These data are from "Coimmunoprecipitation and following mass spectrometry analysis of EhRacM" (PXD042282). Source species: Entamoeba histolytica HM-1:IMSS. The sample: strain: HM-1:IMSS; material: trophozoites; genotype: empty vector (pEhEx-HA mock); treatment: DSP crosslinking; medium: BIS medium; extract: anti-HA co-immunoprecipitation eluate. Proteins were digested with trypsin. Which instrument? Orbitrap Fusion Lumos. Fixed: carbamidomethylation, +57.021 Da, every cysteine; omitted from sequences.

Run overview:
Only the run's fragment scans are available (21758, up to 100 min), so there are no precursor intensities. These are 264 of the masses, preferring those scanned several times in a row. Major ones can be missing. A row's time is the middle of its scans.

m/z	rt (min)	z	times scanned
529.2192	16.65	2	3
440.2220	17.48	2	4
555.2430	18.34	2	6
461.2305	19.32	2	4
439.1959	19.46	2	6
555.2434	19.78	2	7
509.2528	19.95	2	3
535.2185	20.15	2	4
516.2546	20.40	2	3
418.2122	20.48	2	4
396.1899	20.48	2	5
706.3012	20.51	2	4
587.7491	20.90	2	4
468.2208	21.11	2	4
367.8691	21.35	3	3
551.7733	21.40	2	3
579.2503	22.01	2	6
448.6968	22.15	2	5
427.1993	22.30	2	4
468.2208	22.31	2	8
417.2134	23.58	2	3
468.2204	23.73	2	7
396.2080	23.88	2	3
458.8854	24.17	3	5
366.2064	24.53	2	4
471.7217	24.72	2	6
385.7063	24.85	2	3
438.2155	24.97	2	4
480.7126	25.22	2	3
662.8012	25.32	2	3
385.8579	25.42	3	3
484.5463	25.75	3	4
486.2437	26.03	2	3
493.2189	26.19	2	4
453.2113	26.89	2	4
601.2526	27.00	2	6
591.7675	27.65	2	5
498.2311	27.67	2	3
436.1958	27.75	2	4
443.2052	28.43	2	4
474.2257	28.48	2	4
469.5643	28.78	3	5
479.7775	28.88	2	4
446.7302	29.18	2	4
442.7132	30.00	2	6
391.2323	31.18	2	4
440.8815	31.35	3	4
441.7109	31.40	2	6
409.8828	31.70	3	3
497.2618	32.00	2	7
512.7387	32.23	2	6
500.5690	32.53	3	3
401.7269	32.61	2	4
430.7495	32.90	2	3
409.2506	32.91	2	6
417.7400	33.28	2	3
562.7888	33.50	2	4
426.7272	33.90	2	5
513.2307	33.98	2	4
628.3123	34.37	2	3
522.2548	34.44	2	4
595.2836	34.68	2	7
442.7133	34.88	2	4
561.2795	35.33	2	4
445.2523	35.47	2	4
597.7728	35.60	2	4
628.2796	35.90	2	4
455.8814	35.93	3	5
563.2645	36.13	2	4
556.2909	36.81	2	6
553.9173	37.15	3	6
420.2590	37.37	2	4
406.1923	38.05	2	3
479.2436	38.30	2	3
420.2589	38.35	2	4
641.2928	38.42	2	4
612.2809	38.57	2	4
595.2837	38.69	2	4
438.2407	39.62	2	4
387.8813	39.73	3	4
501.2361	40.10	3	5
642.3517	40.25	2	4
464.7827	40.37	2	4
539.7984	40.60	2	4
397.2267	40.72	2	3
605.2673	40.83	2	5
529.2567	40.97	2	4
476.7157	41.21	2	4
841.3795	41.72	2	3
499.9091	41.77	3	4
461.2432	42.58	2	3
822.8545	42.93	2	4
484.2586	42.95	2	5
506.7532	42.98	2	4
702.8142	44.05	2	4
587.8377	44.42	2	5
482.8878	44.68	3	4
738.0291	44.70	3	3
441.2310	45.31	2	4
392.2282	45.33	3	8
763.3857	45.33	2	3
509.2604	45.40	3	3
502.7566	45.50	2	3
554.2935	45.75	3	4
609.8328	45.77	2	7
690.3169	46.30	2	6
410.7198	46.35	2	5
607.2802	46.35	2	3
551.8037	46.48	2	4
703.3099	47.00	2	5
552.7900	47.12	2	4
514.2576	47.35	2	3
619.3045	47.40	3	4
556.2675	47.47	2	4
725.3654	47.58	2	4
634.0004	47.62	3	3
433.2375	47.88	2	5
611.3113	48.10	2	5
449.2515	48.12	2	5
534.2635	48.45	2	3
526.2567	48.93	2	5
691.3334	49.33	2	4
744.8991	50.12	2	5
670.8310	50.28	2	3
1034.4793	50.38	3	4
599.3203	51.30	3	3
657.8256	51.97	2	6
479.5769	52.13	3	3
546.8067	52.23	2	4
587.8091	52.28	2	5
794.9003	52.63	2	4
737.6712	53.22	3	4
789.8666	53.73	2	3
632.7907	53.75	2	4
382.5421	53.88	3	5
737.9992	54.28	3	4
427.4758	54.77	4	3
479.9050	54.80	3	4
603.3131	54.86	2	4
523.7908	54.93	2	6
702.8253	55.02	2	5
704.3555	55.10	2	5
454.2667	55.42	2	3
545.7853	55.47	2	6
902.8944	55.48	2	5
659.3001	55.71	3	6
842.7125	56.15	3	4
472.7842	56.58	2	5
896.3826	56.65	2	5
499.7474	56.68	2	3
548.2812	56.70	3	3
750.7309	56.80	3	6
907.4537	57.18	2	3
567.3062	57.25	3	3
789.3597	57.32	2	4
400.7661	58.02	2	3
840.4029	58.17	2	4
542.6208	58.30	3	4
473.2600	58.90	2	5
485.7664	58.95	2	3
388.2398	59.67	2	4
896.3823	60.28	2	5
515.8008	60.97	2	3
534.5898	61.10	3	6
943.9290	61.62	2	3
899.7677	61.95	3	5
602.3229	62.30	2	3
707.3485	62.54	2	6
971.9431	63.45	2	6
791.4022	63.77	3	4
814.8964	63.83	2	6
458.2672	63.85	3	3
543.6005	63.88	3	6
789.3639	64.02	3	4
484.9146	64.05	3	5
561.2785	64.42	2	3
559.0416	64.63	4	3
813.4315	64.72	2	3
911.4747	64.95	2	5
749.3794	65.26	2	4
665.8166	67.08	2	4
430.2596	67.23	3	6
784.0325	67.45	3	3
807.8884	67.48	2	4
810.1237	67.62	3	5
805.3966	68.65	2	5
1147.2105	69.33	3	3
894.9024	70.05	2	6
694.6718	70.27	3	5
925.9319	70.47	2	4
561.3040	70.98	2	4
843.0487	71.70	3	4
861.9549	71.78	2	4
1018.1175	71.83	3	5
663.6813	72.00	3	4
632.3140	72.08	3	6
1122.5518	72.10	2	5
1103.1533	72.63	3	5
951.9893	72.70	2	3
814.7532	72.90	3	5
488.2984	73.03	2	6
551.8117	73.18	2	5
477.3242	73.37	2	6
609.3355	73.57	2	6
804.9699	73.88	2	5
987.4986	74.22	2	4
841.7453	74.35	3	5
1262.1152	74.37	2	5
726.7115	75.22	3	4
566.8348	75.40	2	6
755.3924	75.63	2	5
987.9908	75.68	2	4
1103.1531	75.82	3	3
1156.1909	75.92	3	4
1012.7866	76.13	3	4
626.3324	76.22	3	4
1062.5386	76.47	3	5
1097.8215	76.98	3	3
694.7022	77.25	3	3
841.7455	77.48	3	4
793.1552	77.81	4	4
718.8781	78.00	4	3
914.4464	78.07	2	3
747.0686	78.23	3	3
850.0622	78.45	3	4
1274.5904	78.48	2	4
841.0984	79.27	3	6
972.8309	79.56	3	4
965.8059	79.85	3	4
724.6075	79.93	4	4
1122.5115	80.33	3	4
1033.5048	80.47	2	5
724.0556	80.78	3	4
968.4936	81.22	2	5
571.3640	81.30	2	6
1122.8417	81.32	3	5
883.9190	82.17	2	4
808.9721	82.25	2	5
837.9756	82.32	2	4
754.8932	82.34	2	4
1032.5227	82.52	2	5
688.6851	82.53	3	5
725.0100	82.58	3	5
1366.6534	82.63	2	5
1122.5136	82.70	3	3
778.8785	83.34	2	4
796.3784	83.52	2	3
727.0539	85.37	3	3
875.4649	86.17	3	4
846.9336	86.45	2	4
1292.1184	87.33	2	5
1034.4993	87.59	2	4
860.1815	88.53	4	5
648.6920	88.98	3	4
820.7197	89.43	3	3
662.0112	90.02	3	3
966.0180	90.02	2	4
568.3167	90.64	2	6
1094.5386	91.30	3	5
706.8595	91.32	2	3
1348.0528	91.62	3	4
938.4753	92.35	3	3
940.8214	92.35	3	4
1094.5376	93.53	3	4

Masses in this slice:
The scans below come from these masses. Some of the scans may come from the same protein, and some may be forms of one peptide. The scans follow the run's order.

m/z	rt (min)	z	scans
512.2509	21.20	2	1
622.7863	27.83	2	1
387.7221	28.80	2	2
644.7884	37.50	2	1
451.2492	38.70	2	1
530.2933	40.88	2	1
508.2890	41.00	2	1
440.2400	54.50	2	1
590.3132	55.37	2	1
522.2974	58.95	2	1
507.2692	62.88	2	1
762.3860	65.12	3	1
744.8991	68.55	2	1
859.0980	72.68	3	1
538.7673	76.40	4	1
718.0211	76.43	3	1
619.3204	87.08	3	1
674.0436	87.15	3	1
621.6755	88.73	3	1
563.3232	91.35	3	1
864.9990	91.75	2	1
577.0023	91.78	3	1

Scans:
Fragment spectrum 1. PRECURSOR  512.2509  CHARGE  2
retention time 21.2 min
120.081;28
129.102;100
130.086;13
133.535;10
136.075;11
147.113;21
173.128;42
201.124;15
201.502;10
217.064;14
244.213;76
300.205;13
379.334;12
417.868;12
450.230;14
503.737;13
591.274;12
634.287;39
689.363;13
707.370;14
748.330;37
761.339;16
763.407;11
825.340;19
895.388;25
Proposed sequence: KFNPCTEK
Match probability: 99%
Peak assignments:
120.08 Imm-F
129.10 y1-H2O+
130.09 y1-NH3+
147.11 y1+
503.74 parent-NH3++
634.29 y5+
748.33 b6+
895.39 y7+

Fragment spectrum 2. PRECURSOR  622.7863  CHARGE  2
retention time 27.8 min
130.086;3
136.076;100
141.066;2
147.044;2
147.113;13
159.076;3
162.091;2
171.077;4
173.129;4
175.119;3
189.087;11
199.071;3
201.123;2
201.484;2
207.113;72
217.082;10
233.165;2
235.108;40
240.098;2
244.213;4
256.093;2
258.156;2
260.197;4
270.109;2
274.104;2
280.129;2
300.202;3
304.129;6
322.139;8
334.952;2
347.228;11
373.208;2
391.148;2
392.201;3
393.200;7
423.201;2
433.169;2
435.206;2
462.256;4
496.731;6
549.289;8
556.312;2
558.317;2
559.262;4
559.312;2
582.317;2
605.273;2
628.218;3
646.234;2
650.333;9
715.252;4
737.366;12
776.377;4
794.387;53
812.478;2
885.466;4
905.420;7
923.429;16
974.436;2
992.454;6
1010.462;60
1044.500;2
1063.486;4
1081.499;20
Proposed sequence: YASEGSTSDSLK
Match probability: 99%
Peak assignments:
130.09 y1-NH3+
136.08 Imm-Y
141.07 internal AS-H2O
147.11 y1+
159.08 internal AS
171.08 internal ST-H2O
173.13 internal SL-CO
189.09 internal ST
199.07 internal SE-H2O
201.12 internal SL
207.11 a2+
217.08 internal SE
235.11 b2+
256.09 internal SEG-H2O
260.20 y2+
274.10 internal SEG
304.13 b3-H2O+
322.14 b3+
347.23 y3+
391.15 internal STSD
433.17 b4-H2O+
462.26 y4+
496.73 y10-H2O++
549.29 y5+
650.33 y6+
737.37 y7+
776.38 y8-H2O+
794.39 y8+
905.42 y9-H2O+
923.43 y9+
992.45 y10-H2O+
1010.46 y10+
1063.49 y11-H2O+
1081.50 y11+

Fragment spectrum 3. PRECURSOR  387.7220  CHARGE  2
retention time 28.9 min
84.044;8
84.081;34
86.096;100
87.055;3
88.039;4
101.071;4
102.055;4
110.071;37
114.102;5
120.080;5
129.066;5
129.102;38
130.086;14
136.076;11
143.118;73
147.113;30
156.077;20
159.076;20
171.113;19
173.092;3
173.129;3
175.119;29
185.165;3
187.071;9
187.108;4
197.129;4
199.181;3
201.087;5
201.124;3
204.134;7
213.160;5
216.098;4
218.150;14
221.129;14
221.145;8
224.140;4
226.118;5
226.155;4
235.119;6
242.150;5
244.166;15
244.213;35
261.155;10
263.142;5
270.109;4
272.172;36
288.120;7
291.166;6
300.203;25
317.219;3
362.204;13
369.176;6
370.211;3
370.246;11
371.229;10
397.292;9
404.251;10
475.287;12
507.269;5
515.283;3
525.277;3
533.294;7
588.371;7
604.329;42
Proposed sequence: GLAESVAK
Match probability: 99%
Peak assignments:
84.04 Imm-E-H2O
84.08 Imm-K-NH3
86.10 Imm-L/I
102.06 Imm-E
129.10 y1-H2O+
130.09 y1-NH3+
143.12 a2+
147.11 y1+
171.11 b2+
201.12 y2-NH3+
218.15 y2+
224.14 b3-H2O+
242.15 b3+
270.11 internal AES-H2O
288.12 internal AES
317.22 y3+
404.25 y4+
515.28 y5-H2O+
533.29 y5+
604.33 y6+

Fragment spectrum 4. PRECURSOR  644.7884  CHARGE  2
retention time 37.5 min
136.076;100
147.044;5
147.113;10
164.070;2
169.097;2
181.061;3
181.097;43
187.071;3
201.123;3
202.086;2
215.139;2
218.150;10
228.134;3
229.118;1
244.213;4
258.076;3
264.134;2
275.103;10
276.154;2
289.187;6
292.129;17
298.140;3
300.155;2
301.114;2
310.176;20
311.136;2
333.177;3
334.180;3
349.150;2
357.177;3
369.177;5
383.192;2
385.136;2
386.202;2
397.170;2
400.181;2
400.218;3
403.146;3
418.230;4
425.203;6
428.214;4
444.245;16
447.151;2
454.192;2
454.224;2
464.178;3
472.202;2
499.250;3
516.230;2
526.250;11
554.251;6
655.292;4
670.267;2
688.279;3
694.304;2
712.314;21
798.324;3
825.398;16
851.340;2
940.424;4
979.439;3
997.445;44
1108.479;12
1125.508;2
Proposed sequence: YQGDIGETDYK
Match probability: 99%
Peak assignments:
136.08 Imm-Y
147.11 y1+
187.07 internal GE
201.12 internal DI-CO
229.12 internal DI
264.13 a2+
275.10 b2-NH3+
292.13 b2+
300.16 internal IGE
301.11 internal QGD
310.18 y2+
349.15 b3+
403.15 internal GETD
425.20 y3+
447.15 b4-NH3+
464.18 b4+
526.25 y4+
554.25 y10-H2O++
655.29 y5+
694.30 y6-H2O+
712.31 y6+
825.40 y7+
940.42 y8+
979.44 y9-H2O+
997.45 y9+
1108.48 y10-NH3+
1125.51 y10+

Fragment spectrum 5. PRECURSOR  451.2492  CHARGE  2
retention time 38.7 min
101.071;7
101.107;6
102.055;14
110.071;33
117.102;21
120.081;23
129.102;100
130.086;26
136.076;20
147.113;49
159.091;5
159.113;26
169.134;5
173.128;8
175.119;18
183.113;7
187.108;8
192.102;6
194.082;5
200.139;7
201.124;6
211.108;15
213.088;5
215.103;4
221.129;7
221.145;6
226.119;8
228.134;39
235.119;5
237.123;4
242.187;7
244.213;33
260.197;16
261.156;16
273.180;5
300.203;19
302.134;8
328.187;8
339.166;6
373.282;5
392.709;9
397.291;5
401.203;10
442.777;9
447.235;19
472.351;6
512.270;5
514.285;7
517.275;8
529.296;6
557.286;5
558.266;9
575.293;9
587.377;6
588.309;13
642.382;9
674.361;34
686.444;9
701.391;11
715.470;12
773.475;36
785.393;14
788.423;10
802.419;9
Proposed sequence: VQVQWNK
Match probability: 99%
Peak assignments:
101.07 Imm-Q
101.11 Imm-K
129.10 y1-H2O+
130.09 y1-NH3+
147.11 y1+
159.09 Imm-W
200.14 a2+
211.11 b2-NH3+
228.13 b2+
261.16 y2+
447.24 y3+
557.29 y4-H2O+
558.27 y4-NH3+
575.29 y4+
674.36 y5+
785.39 y6-NH3+
802.42 y6+

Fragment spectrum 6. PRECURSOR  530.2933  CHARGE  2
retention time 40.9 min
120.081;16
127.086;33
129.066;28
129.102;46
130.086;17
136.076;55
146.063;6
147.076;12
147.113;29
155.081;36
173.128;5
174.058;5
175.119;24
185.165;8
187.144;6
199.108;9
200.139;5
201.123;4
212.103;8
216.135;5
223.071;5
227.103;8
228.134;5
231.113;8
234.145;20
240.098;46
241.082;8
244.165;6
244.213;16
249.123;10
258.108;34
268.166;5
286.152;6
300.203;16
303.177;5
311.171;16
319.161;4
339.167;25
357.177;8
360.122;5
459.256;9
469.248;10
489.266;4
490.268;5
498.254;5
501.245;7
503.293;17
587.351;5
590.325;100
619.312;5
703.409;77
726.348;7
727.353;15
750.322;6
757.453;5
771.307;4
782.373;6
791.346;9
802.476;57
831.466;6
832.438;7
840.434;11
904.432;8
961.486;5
Proposed sequence: EQVISSLQR
Match probability: 99%
Peak assignments:
173.13 internal IS-CO
175.12 y1+
200.14 internal QV-CO
201.12 internal IS
228.13 internal QV
240.10 b2-H2O+
241.08 b2-NH3+
258.11 b2+
286.15 y2-NH3+
303.18 y2+
339.17 b3-H2O+
357.18 b3+
503.29 y4+
590.33 y5+
703.41 y6+
802.48 y7+

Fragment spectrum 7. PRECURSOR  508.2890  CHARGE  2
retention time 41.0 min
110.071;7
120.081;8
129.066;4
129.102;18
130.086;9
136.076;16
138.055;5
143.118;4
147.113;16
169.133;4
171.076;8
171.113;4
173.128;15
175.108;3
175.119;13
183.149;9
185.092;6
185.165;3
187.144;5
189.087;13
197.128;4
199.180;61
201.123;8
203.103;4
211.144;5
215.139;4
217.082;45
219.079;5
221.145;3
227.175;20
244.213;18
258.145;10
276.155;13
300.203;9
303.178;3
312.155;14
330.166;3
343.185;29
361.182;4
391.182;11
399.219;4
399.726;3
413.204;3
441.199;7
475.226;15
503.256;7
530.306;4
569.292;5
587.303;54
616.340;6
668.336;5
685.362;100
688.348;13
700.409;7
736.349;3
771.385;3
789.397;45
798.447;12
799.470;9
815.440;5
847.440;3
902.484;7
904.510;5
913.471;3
Proposed sequence: LLTTPVDEK
Match probability: 99%
Peak assignments:
129.10 y1-H2O+
130.09 y1-NH3+
147.11 y1+
199.18 a2+
227.18 b2+
258.15 y2-H2O+
276.16 y2+
312.16 internal PVD
391.18 y3+
413.20 internal TPVD
441.20 internal PVDE
569.29 y5-H2O+
587.30 y5+
688.35 y6+
771.39 y7-H2O+
789.40 y7+
902.48 y8+
Apparently also in the isolation window: TDLPLNGER (2+, m/z 507.76): y1+ 175.12, b2+ 217.08, b3+ 330.17, y3+ 361.18, y4+ 475.23, y6+ 685.36, y7+ 798.45, y8+ 913.47

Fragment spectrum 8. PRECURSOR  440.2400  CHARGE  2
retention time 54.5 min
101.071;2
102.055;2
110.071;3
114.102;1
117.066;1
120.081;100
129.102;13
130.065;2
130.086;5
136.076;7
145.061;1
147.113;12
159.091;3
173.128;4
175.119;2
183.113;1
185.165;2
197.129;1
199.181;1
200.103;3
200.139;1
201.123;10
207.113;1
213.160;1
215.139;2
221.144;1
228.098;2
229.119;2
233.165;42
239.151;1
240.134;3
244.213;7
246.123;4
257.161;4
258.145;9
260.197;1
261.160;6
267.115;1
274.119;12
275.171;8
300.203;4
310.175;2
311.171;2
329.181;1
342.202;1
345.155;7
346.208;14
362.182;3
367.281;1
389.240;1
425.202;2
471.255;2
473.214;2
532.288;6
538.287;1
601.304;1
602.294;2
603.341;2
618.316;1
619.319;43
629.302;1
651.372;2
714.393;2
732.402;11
Proposed sequence: FLSWAQK
Match probability: 99%
Peak assignments:
101.07 Imm-Q
120.08 Imm-F
129.10 y1-H2O+
130.09 y1-NH3+
147.11 y1+
159.09 Imm-W
173.13 internal LS-CO
183.11 internal LS-H2O
200.10 internal AQ
201.12 internal LS
233.17 a2+
246.12 internal SW-CO
257.16 y2-H2O+
258.15 y2-NH3+
261.16 b2+
274.12 internal SW
275.17 y2+
329.18 y3-NH3+
345.16 internal SWA
346.21 y3+
473.21 internal SWAQ
532.29 y4+
601.30 y5-H2O+
602.29 y5-NH3+
619.32 y5+
714.39 y6-H2O+
732.40 y6+

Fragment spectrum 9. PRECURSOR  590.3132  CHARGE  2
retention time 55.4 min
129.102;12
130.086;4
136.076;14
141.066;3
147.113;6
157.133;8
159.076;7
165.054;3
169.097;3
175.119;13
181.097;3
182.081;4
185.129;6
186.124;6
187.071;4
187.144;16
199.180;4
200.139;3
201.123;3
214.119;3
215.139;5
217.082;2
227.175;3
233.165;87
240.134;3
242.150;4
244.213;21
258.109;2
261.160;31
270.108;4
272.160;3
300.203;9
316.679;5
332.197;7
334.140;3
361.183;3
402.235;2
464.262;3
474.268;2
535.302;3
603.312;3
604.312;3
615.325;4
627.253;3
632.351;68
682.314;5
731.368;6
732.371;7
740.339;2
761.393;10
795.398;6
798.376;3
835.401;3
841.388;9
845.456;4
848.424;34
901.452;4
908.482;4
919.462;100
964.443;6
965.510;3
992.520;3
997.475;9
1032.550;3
Proposed sequence: FIASEPAAFAR
Match probability: 99%
Peak assignments:
141.07 internal AS-H2O
157.13 internal IA-CO
159.08 internal AS
169.10 internal PA
175.12 y1+
185.13 internal IA
217.08 internal SE
233.17 a2+
240.13 internal PAA
261.16 b2+
272.16 internal IAS
316.68 y6++
332.20 b3+
464.26 y4+
535.30 y5+
615.33 y6-NH3+
632.35 y6+
761.39 y7+
848.42 y8+
901.45 y9-H2O+
919.46 y9+
1032.55 y10+

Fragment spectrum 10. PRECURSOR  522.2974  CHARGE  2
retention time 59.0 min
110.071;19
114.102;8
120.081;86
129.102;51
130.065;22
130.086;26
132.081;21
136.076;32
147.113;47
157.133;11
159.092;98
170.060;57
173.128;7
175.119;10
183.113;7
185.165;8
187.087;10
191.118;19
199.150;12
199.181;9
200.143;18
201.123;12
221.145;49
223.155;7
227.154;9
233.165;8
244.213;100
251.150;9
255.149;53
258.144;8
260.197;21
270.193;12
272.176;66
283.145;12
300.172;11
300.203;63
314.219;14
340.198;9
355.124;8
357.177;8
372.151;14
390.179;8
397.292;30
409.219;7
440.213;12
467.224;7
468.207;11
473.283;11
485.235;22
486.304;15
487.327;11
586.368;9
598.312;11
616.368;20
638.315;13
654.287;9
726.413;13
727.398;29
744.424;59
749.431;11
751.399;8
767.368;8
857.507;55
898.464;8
Proposed sequence: WLQENIIK
Match probability: 99%
Peak assignments:
129.10 y1-H2O+
130.09 y1-NH3+
147.11 y1+
159.09 Imm-W
260.20 y2+
272.18 a2+
300.17 b2+
357.18 internal ENI
372.15 internal QEN
485.24 internal LQEN
487.33 y4+
616.37 y5+
654.29 b5-NH3+
726.41 y6-H2O+
727.40 y6-NH3+
744.42 y6+
767.37 b6-NH3+
857.51 y7+

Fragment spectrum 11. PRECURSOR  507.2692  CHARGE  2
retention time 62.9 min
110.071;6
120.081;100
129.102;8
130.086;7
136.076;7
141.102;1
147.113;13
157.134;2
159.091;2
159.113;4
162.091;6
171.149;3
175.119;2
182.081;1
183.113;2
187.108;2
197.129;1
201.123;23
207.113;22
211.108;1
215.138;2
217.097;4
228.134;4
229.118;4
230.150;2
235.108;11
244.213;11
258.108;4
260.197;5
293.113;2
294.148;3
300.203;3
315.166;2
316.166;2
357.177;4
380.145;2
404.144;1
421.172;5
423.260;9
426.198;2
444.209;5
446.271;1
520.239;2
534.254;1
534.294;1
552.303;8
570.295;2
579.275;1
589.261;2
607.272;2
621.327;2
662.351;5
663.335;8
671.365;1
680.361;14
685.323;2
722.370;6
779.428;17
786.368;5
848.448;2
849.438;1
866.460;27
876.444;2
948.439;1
Proposed sequence: FSVQEYLK
Match probability: 99%
Peak assignments:
120.08 Imm-F
129.10 y1-H2O+
130.09 y1-NH3+
136.08 Imm-Y
147.11 y1+
159.11 internal SV-CO
187.11 internal SV
207.11 a2+
217.10 b2-H2O+
228.13 internal VQ
235.11 b2+
258.11 internal QE
260.20 y2+
293.11 internal EY
315.17 internal SVQ
316.17 b3-H2O+
357.18 internal VQE
421.17 internal QEY
423.26 y3+
444.21 internal SVQE
520.24 internal VQEY
534.25 internal QEYL
534.29 y4-H2O+
552.30 y4+
662.35 y5-H2O+
663.34 y5-NH3+
680.36 y5+
779.43 y6+
848.45 y7-H2O+
849.44 y7-NH3+
866.46 y7+

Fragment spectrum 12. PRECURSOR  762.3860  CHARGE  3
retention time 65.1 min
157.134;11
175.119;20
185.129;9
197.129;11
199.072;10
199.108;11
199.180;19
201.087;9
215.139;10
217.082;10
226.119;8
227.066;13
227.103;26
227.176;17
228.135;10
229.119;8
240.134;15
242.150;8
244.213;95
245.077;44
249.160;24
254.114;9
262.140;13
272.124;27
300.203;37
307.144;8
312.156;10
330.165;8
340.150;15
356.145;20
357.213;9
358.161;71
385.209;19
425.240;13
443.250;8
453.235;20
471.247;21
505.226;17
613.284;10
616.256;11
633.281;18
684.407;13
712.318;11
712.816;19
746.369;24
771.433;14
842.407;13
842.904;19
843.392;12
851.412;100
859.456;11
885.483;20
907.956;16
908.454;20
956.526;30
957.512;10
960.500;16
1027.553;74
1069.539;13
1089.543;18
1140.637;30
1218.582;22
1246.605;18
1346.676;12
Proposed sequence: EDLLIPEEKEETLLQNEDK
Match probability: 99%
Peak assignments:
197.13 internal TL-H2O
199.11 internal PE-CO
199.18 internal LL-CO
215.14 internal TL
217.08 a2+
227.07 b2-H2O+
227.10 internal PE
227.18 internal LL
229.12 internal DL
242.15 internal LQ
245.08 b2+
262.14 y2+
330.17 a3+
340.15 b3-H2O+
356.15 internal PEE
358.16 b3+
443.25 a4+
453.24 b4-H2O+
471.25 b4+
505.23 y4+
613.28 internal PEEKE
616.26 y5-NH3+
633.28 y5+
746.37 y6+
842.41 y14-H2O++
842.90 y14-NH3++
851.41 y14++
859.46 y7+
907.96 y15++
908.45 y15++ isotope
960.50 y8+
1069.54 y18-H2O++
1089.54 y9+
1218.58 y10+
1346.68 y11+

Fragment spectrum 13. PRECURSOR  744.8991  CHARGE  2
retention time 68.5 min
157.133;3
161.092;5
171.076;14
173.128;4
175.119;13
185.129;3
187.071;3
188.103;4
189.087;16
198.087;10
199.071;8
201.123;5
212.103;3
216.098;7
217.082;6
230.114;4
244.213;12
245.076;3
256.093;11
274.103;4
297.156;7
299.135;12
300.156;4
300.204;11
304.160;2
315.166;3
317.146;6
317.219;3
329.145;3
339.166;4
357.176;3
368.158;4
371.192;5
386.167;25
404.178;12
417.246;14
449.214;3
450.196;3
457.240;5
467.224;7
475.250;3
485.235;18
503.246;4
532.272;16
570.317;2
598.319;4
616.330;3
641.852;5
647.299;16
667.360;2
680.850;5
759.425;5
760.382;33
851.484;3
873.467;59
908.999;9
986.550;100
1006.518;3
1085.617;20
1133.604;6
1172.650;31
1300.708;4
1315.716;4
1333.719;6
Proposed sequence: STQSVIIIDDLER
Match probability: 99%
Peak assignments:
161.09 a2+
171.08 b2-H2O+
175.12 y1+
188.10 internal QS-CO
189.09 b2+
198.09 internal QS-H2O
212.10 internal TQ-H2O
216.10 internal QS
230.11 internal TQ
297.16 internal QSV-H2O
299.14 b3-H2O+
304.16 y2+
315.17 internal QSV
317.15 b3+
386.17 b4-H2O+
404.18 b4+
417.25 y3+
475.25 a5+
485.24 b5-H2O+
503.25 b5+
532.27 y4+
598.32 b6-H2O+
616.33 b6+
641.85 y11-H2O++
647.30 y5+
760.38 y6+
873.47 y7+
986.55 y8+
1085.62 y9+
1172.65 y10+
1300.71 y11+

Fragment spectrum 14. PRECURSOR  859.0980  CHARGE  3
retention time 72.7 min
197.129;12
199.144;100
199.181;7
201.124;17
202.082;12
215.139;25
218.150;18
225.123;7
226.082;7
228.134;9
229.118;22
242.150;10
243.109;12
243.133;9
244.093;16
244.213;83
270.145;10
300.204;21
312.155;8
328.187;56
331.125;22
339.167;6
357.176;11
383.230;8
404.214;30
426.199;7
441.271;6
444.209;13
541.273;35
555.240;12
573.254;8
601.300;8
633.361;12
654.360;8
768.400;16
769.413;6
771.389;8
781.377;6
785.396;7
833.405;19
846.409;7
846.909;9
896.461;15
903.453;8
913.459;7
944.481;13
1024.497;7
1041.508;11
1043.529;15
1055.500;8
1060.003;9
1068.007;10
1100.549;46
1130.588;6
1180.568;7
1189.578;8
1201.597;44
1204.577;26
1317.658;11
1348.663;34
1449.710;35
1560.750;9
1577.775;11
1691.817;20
Proposed sequence: VVELSNELNQTFTGFQNLHGEAK
Match probability: 99%
Peak assignments:
199.14 b2+
201.12 y2-NH3+
202.08 internal SN
215.14 internal EL-CO
218.15 y2+
225.12 internal EL-H2O
226.08 internal NE-H2O
228.13 internal LN
229.12 internal VE
243.11 internal NQ
243.13 internal EL
244.09 internal NE
328.19 b3+
331.13 internal SNE
339.17 internal NEL-H2O
357.18 internal NEL
404.21 y4+
441.27 b4+
444.21 internal ELSN
541.27 y5+
601.30 y11++
654.36 y6+
768.40 y7+
771.39 b7+
846.41 y15++
846.91 y15++ isotope
896.46 y8+
1024.50 y18++
1043.53 y9+
1068.01 y19++
1100.55 y10+
1180.57 y21-NH3++
1201.60 y11+
1348.66 y12+
1449.71 y13+
1560.75 y14-NH3+
1577.78 y14+
1691.82 y15+

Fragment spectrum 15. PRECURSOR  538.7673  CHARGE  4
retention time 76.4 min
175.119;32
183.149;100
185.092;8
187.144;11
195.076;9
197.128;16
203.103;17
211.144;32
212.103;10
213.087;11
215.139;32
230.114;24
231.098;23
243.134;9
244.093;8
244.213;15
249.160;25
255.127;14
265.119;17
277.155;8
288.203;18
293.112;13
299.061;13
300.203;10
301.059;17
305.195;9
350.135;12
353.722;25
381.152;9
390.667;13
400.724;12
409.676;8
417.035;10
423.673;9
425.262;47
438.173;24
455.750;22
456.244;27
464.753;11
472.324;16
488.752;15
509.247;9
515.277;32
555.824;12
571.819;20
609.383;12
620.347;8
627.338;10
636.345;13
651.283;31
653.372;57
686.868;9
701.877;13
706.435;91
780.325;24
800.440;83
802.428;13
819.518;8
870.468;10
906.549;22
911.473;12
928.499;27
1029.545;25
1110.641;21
Proposed sequence: DQHGVNETELTQFIDHLR
Match probability: 99%
Peak assignments:
175.12 y1+
187.14 internal LT-CO
197.13 internal LT-H2O
203.10 internal ET-CO
212.10 internal TQ-H2O
213.09 internal ET-H2O
215.14 internal LT
230.11 internal TQ
231.10 internal ET
243.13 internal EL
244.09 b2+
288.20 y2+
381.15 b3+
390.67 b7++
400.72 y6++
425.26 y3+
438.17 b4+
455.75 y7-H2O++
456.24 y7-NH3++
464.75 y7++
515.28 y8++
571.82 y9++
627.34 y10-H2O++
636.35 y10++
651.28 b6+
653.37 y5+
686.87 y11++
780.33 b7+
800.44 y6+
911.47 y7-NH3+
928.50 y7+
1029.55 y8+

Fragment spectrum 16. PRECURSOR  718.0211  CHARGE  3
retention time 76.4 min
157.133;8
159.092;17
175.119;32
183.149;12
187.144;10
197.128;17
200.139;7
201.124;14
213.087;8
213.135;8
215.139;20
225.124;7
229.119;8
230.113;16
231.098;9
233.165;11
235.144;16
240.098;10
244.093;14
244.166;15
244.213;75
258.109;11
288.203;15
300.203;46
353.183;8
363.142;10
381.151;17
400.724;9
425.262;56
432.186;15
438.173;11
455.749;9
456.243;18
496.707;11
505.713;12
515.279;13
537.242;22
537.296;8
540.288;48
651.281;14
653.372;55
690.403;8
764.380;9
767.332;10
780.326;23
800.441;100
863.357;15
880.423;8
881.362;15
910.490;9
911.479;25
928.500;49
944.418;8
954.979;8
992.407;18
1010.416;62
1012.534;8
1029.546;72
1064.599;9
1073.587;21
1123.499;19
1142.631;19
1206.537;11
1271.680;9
The same neutral mass as scan 15, at another charge and at about the same time. The peaks in common include that scan's y2+, y3+, y5+, y6+, y6++, y7+, y8+ and y8++.
Proposed sequence: DQHGVNETELTQFIDHLR
Match probability: 99%
Peak assignments:
175.12 y1+
187.14 internal LT-CO
197.13 internal LT-H2O
201.12 internal ID-CO
213.09 internal ET-H2O
213.14 y3++
215.14 internal LT
229.12 internal ID
230.11 internal TQ
231.10 internal ET
244.09 b2+
288.20 y2+
363.14 b3-H2O+
381.15 b3+
400.72 y6++
425.26 y3+
432.19 b8-H2O++
438.17 b4+
455.75 y7-H2O++
456.24 y7-NH3++
496.71 b9-H2O++
505.71 b9++
515.28 y8++
537.24 b5+
540.29 y4+
651.28 b6+
653.37 y5+
780.33 b7+
800.44 y6+
863.36 b8-H2O+
910.49 y7-H2O+
911.48 y7-NH3+
928.50 y7+
954.98 y16++
992.41 b9-H2O+
1010.42 b9+
1029.55 y8+
1123.50 b10+
1142.63 y9+
1206.54 b11-H2O+
1271.68 y10+

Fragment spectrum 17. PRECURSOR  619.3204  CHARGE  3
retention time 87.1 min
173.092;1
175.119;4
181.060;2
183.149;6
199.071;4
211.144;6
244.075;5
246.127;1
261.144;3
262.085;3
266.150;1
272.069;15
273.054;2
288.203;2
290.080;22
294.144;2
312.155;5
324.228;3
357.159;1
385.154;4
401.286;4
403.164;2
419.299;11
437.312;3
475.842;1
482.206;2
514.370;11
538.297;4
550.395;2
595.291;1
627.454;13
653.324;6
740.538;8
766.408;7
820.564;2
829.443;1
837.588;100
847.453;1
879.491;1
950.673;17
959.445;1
Proposed sequence: DNKFELETIIDSLYR
Match probability: 90%
Peak assignments:
175.12 y1+
538.30 y4+
653.32 y5+
766.41 y6+
879.49 y7+
959.45 b8-H2O+

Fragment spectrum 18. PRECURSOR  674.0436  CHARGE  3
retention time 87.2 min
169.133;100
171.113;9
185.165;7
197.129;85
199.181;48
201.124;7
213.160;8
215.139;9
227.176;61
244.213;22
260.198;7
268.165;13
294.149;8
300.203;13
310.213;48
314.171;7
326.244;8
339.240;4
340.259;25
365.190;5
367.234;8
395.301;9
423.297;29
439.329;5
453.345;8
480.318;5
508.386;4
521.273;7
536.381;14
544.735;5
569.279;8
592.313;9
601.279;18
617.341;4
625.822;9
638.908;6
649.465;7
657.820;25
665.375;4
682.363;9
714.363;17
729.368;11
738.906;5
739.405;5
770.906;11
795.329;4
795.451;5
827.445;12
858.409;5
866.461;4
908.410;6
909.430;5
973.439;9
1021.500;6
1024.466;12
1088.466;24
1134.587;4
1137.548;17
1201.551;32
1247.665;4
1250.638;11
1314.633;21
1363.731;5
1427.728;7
Proposed sequence: GLPVILIILDDEHANLM(+15.99)K
Match probability: 99%
Peak assignments:
171.11 b2+
268.17 b3+
294.15 y2+
310.21 internal LPV
326.24 internal VIL
339.24 a4+
340.26 internal ILI
365.19 y6++
367.23 b4+
423.30 internal LPVI
439.33 internal VILI
453.35 internal ILII
480.32 b5+
521.27 y4+
536.38 internal PVILI
544.74 y9++
569.28 y10-CH4SO++
592.31 y5+
601.28 y10++
617.34 y16+++
625.82 y11-CH4SO++
649.47 internal PVILII
657.82 y11++
665.38 y6-CH4SO+
682.36 y12-CH4SO++
714.36 y12++
729.37 y6+
738.91 y13-CH4SO++
739.41 y13-CH4SO++ isotope
770.91 y13++
795.45 y14-CH4SO++
827.45 y14++
858.41 y7+
973.44 y8+
1024.47 y9-CH4SO+
1088.47 y9+
1137.55 y10-CH4SO+
1201.55 y10+
1250.64 y11-CH4SO+
1314.63 y11+
1427.73 y12+

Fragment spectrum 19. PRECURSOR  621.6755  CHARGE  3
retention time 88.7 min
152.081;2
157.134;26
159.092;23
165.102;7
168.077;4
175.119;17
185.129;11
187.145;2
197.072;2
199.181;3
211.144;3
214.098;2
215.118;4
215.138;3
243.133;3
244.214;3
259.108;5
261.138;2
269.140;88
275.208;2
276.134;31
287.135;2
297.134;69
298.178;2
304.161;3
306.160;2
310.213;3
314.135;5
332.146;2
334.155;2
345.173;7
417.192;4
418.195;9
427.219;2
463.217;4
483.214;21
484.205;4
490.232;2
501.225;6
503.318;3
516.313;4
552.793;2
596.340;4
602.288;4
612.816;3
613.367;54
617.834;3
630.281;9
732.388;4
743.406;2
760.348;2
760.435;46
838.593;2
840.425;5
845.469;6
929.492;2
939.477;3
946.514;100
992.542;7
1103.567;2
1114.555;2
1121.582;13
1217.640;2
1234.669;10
Proposed sequence: ALETTIIEFINDIDKK
Match probability: 90%
Peak assignments:
157.13 a2+
185.13 b2+
275.21 y2+
503.32 y4+
617.83 y10++
732.39 y6+
845.47 y7+
992.54 y8+
1103.57 y9-H2O+
1121.58 y9+
1217.64 y10-NH3+
1234.67 y10+

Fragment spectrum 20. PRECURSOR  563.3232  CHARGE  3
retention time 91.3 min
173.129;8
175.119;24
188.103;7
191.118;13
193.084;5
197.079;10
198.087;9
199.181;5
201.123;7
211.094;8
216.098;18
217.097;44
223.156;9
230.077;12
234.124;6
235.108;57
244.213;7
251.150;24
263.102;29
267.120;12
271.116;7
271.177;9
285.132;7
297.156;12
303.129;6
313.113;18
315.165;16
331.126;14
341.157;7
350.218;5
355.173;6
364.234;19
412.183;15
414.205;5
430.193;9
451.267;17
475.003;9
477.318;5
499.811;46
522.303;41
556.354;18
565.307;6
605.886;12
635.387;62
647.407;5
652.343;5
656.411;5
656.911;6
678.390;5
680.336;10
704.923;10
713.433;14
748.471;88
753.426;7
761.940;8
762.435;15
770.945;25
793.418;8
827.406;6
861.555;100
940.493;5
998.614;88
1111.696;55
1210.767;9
Proposed sequence: FDNTVLHLLLAYIR
Match probability: 99%
Peak assignments:
173.13 internal TV-CO
175.12 y1+
188.10 internal NT-CO
198.09 internal NT-H2O
201.12 internal TV
216.10 internal NT
223.16 internal LH-CO
230.08 internal DN
235.11 a2+
251.15 internal LH
263.10 b2+
271.18 y2-NH3+
297.16 internal NTV-H2O
313.11 internal DNT-H2O
315.17 internal NTV
331.13 internal DNT
350.22 internal VLH
364.23 internal LHL
414.21 b7++
430.19 internal DNTV
451.27 y3+
477.32 internal LHLL
499.81 y8++
522.30 y4+
556.35 y9++
605.89 y10++
635.39 y5+
647.41 y11-H2O++
656.41 y11++
656.91 y11++ isotope
704.92 y12-NH3++
713.43 y12++
748.47 y6+
761.94 y13-H2O++
762.44 y13-NH3++
770.95 y13++
827.41 b7+
861.56 y7+
940.49 b8+
998.61 y8+
1111.70 y9+
1210.77 y10+

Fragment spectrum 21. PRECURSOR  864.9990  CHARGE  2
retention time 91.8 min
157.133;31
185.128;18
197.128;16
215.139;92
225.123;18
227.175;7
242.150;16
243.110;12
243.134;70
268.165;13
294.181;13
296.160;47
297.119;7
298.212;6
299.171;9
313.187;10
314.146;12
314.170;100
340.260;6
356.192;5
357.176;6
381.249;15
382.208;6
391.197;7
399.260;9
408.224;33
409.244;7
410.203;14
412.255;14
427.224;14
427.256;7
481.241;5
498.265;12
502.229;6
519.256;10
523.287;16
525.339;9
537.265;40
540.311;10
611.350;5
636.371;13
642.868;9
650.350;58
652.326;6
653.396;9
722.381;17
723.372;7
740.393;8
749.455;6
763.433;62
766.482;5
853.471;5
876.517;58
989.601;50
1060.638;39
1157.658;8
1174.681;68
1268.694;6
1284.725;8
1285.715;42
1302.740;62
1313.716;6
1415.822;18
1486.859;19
Proposed sequence: EIAIQNALLLLENFK
Match probability: 99%
Peak assignments:
157.13 internal IA-CO
185.13 internal IA
215.14 a2+
225.12 b2-H2O+
227.18 internal LL
242.15 internal IQ
243.11 internal QN
243.13 b2+
294.18 y2+
296.16 b3-H2O+
298.21 internal IAI
299.17 internal NAL
313.19 internal AIQ
314.15 internal QNA
314.17 b3+
340.26 internal LLL
356.19 internal IQN
357.18 internal LEN
391.20 y3-NH3+
399.26 a4+
408.22 y3+
409.24 b4-H2O+
412.26 internal NALL
427.26 b4+
519.26 y4-H2O+
537.27 y4+
642.87 y11-H2O++
650.35 y5+
652.33 b6-NH3+
722.38 b7-H2O+
723.37 b7-NH3+
740.39 b7+
763.43 y6+
853.47 b8+
876.52 y7+
989.60 y8+
1060.64 y9+
1157.66 y10-NH3+
1174.68 y10+
1284.73 y11-H2O+
1285.72 y11-NH3+
1302.74 y11+
1415.82 y12+
1486.86 y13+

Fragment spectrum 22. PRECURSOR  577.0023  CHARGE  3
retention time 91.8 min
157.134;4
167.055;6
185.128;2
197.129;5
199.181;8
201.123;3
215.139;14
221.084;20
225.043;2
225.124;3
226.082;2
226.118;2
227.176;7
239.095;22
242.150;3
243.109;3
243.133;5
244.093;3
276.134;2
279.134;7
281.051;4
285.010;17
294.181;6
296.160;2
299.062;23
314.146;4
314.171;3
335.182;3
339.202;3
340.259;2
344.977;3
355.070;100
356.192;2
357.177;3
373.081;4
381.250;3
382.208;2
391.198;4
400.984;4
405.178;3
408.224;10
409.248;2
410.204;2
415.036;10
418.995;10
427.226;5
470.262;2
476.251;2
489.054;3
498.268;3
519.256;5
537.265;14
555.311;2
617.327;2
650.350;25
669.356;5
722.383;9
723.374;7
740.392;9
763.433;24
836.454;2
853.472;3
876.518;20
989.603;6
Same neutral mass as scan 21, at another charge and at about the same time. The peaks in common include that scan's b8+, y2+, y3+, y4+, y5+, y6+, y7+ and y8+.
Proposed sequence: EIAIQNALLLLENFK
Match probability: 99%
Peak assignments:
215.14 a2+
225.12 b2-H2O+
243.13 b2+
294.18 y2+
296.16 b3-H2O+
314.15 internal QNA
314.17 b3+
340.26 internal LLL
356.19 internal IQN
357.18 internal LEN
391.20 y3-NH3+
408.22 y3+
409.25 b4-H2O+
427.23 internal AIQN
470.26 internal LLEN
519.26 y4-H2O+
537.27 y4+
555.31 b5+
650.35 y5+
669.36 b6+
722.38 b7-H2O+
740.39 b7+
763.43 y6+
836.45 b8-NH3+
853.47 b8+
876.52 y7+
989.60 y8+

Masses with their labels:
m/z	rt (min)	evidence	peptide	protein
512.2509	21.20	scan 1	KFNPCTEK	Uncharacterized protein (C4M5S1)
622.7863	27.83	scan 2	YASEGSTSDSLK	Glutamine--fructose-6-phosphate aminotransferase [isomerizing] (C4M7V7)
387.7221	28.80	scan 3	GLAESVAK	Glutamine--fructose-6-phosphate aminotransferase [isomerizing] (C4M7V7)
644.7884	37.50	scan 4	YQGDIGETDYK	Sulfotransferase (C4M8L9)
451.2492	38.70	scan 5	VQVQWNK	NF-X1-type domain-containing protein (C4LZB9)
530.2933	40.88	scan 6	EQVISSLQR	Glutamine--fructose-6-phosphate aminotransferase [isomerizing] (C4M7V7)
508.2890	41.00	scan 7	LLTTPVDEK	Uncharacterized protein (C4M5S1)
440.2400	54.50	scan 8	FLSWAQK	RBR-type E3 ubiquitin transferase (C4M8I4)
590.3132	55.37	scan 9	FIASEPAAFAR	Glutamine--fructose-6-phosphate aminotransferase [isomerizing] (C4M7V7)
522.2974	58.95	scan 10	WLQENIIK	Sulfotransferase (C4M8L9)
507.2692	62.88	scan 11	FSVQEYLK	RBR-type E3 ubiquitin transferase (C4M8I4)
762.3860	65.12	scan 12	EDLLIPEEKEETLLQNEDK	NF-X1-type domain-containing protein (C4LZB9)
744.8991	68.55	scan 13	STQSVIIIDDLER	Vesicle-fusing ATPase (C4LYS4)
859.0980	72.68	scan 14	VVELSNELNQTFTGFQNLHGEAK	Uncharacterized protein (C4M5S1)
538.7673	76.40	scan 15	DQHGVNETELTQFIDHLR	Uncharacterized protein (C4M5S1)
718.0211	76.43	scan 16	DQHGVNETELTQFIDHLR	Uncharacterized protein (C4M5S1)
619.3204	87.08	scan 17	DNKFELETIIDSLYR	Uncharacterized protein (C4M5S1)
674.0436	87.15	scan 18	GLPVILIILDDEHANLM(+15.99)K	Glutamine--fructose-6-phosphate aminotransferase [isomerizing] (C4M7V7)
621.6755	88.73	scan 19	ALETTIIEFINDIDKK	NF-X1-type domain-containing protein (C4LZB9)
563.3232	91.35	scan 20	FDNTVLHLLLAYIR	Vesicle-fusing ATPase (C4LYS4)
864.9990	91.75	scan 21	EIAIQNALLLLENFK	Vesicle-fusing ATPase (C4LYS4)
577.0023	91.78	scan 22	EIAIQNALLLLENFK	Vesicle-fusing ATPase (C4LYS4)

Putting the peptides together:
- Scans 1, 7, 14, 15, 16 and 17: 5 peptides of Uncharacterized protein (EHI_070700, C4M5S1). These scans cover residues 62-84, 117-125, 263-270, 309-323 and 596-613 of its 722 residues.
- Scans 2, 3, 6, 9 and 18: 5 peptides of Glutamine--fructose-6-phosphate aminotransferase [isomerizing] (EHI_029560, C4M7V7). These scans cover residues 63-74, 211-221, 445-453, 489-496 and 529-546 of its 621 residues.
- Scans 4 and 10: 2 peptides of Sulfotransferase (EHI_090430, C4M8L9). These scans cover residues 314-332 of its 446 residues.
- Scans 5, 12 and 19: 3 peptides of NF-X1-type domain-containing protein (EHI_000700, C4LZB9). These scans cover residues 230-245, 395-413 and 523-529 of its 598 residues.
- Scans 8 and 11: 2 peptides of RBR-type E3 ubiquitin transferase (EHI_120320, C4M8I4). These scans cover residues 134-141 and 210-216 of its 268 residues.
- Scans 13, 20, 21 and 22: 3 peptides of Vesicle-fusing ATPase (EHI_004640, C4LYS4). These scans cover residues 579-591, 602-615 and 690-704 of its 736 residues.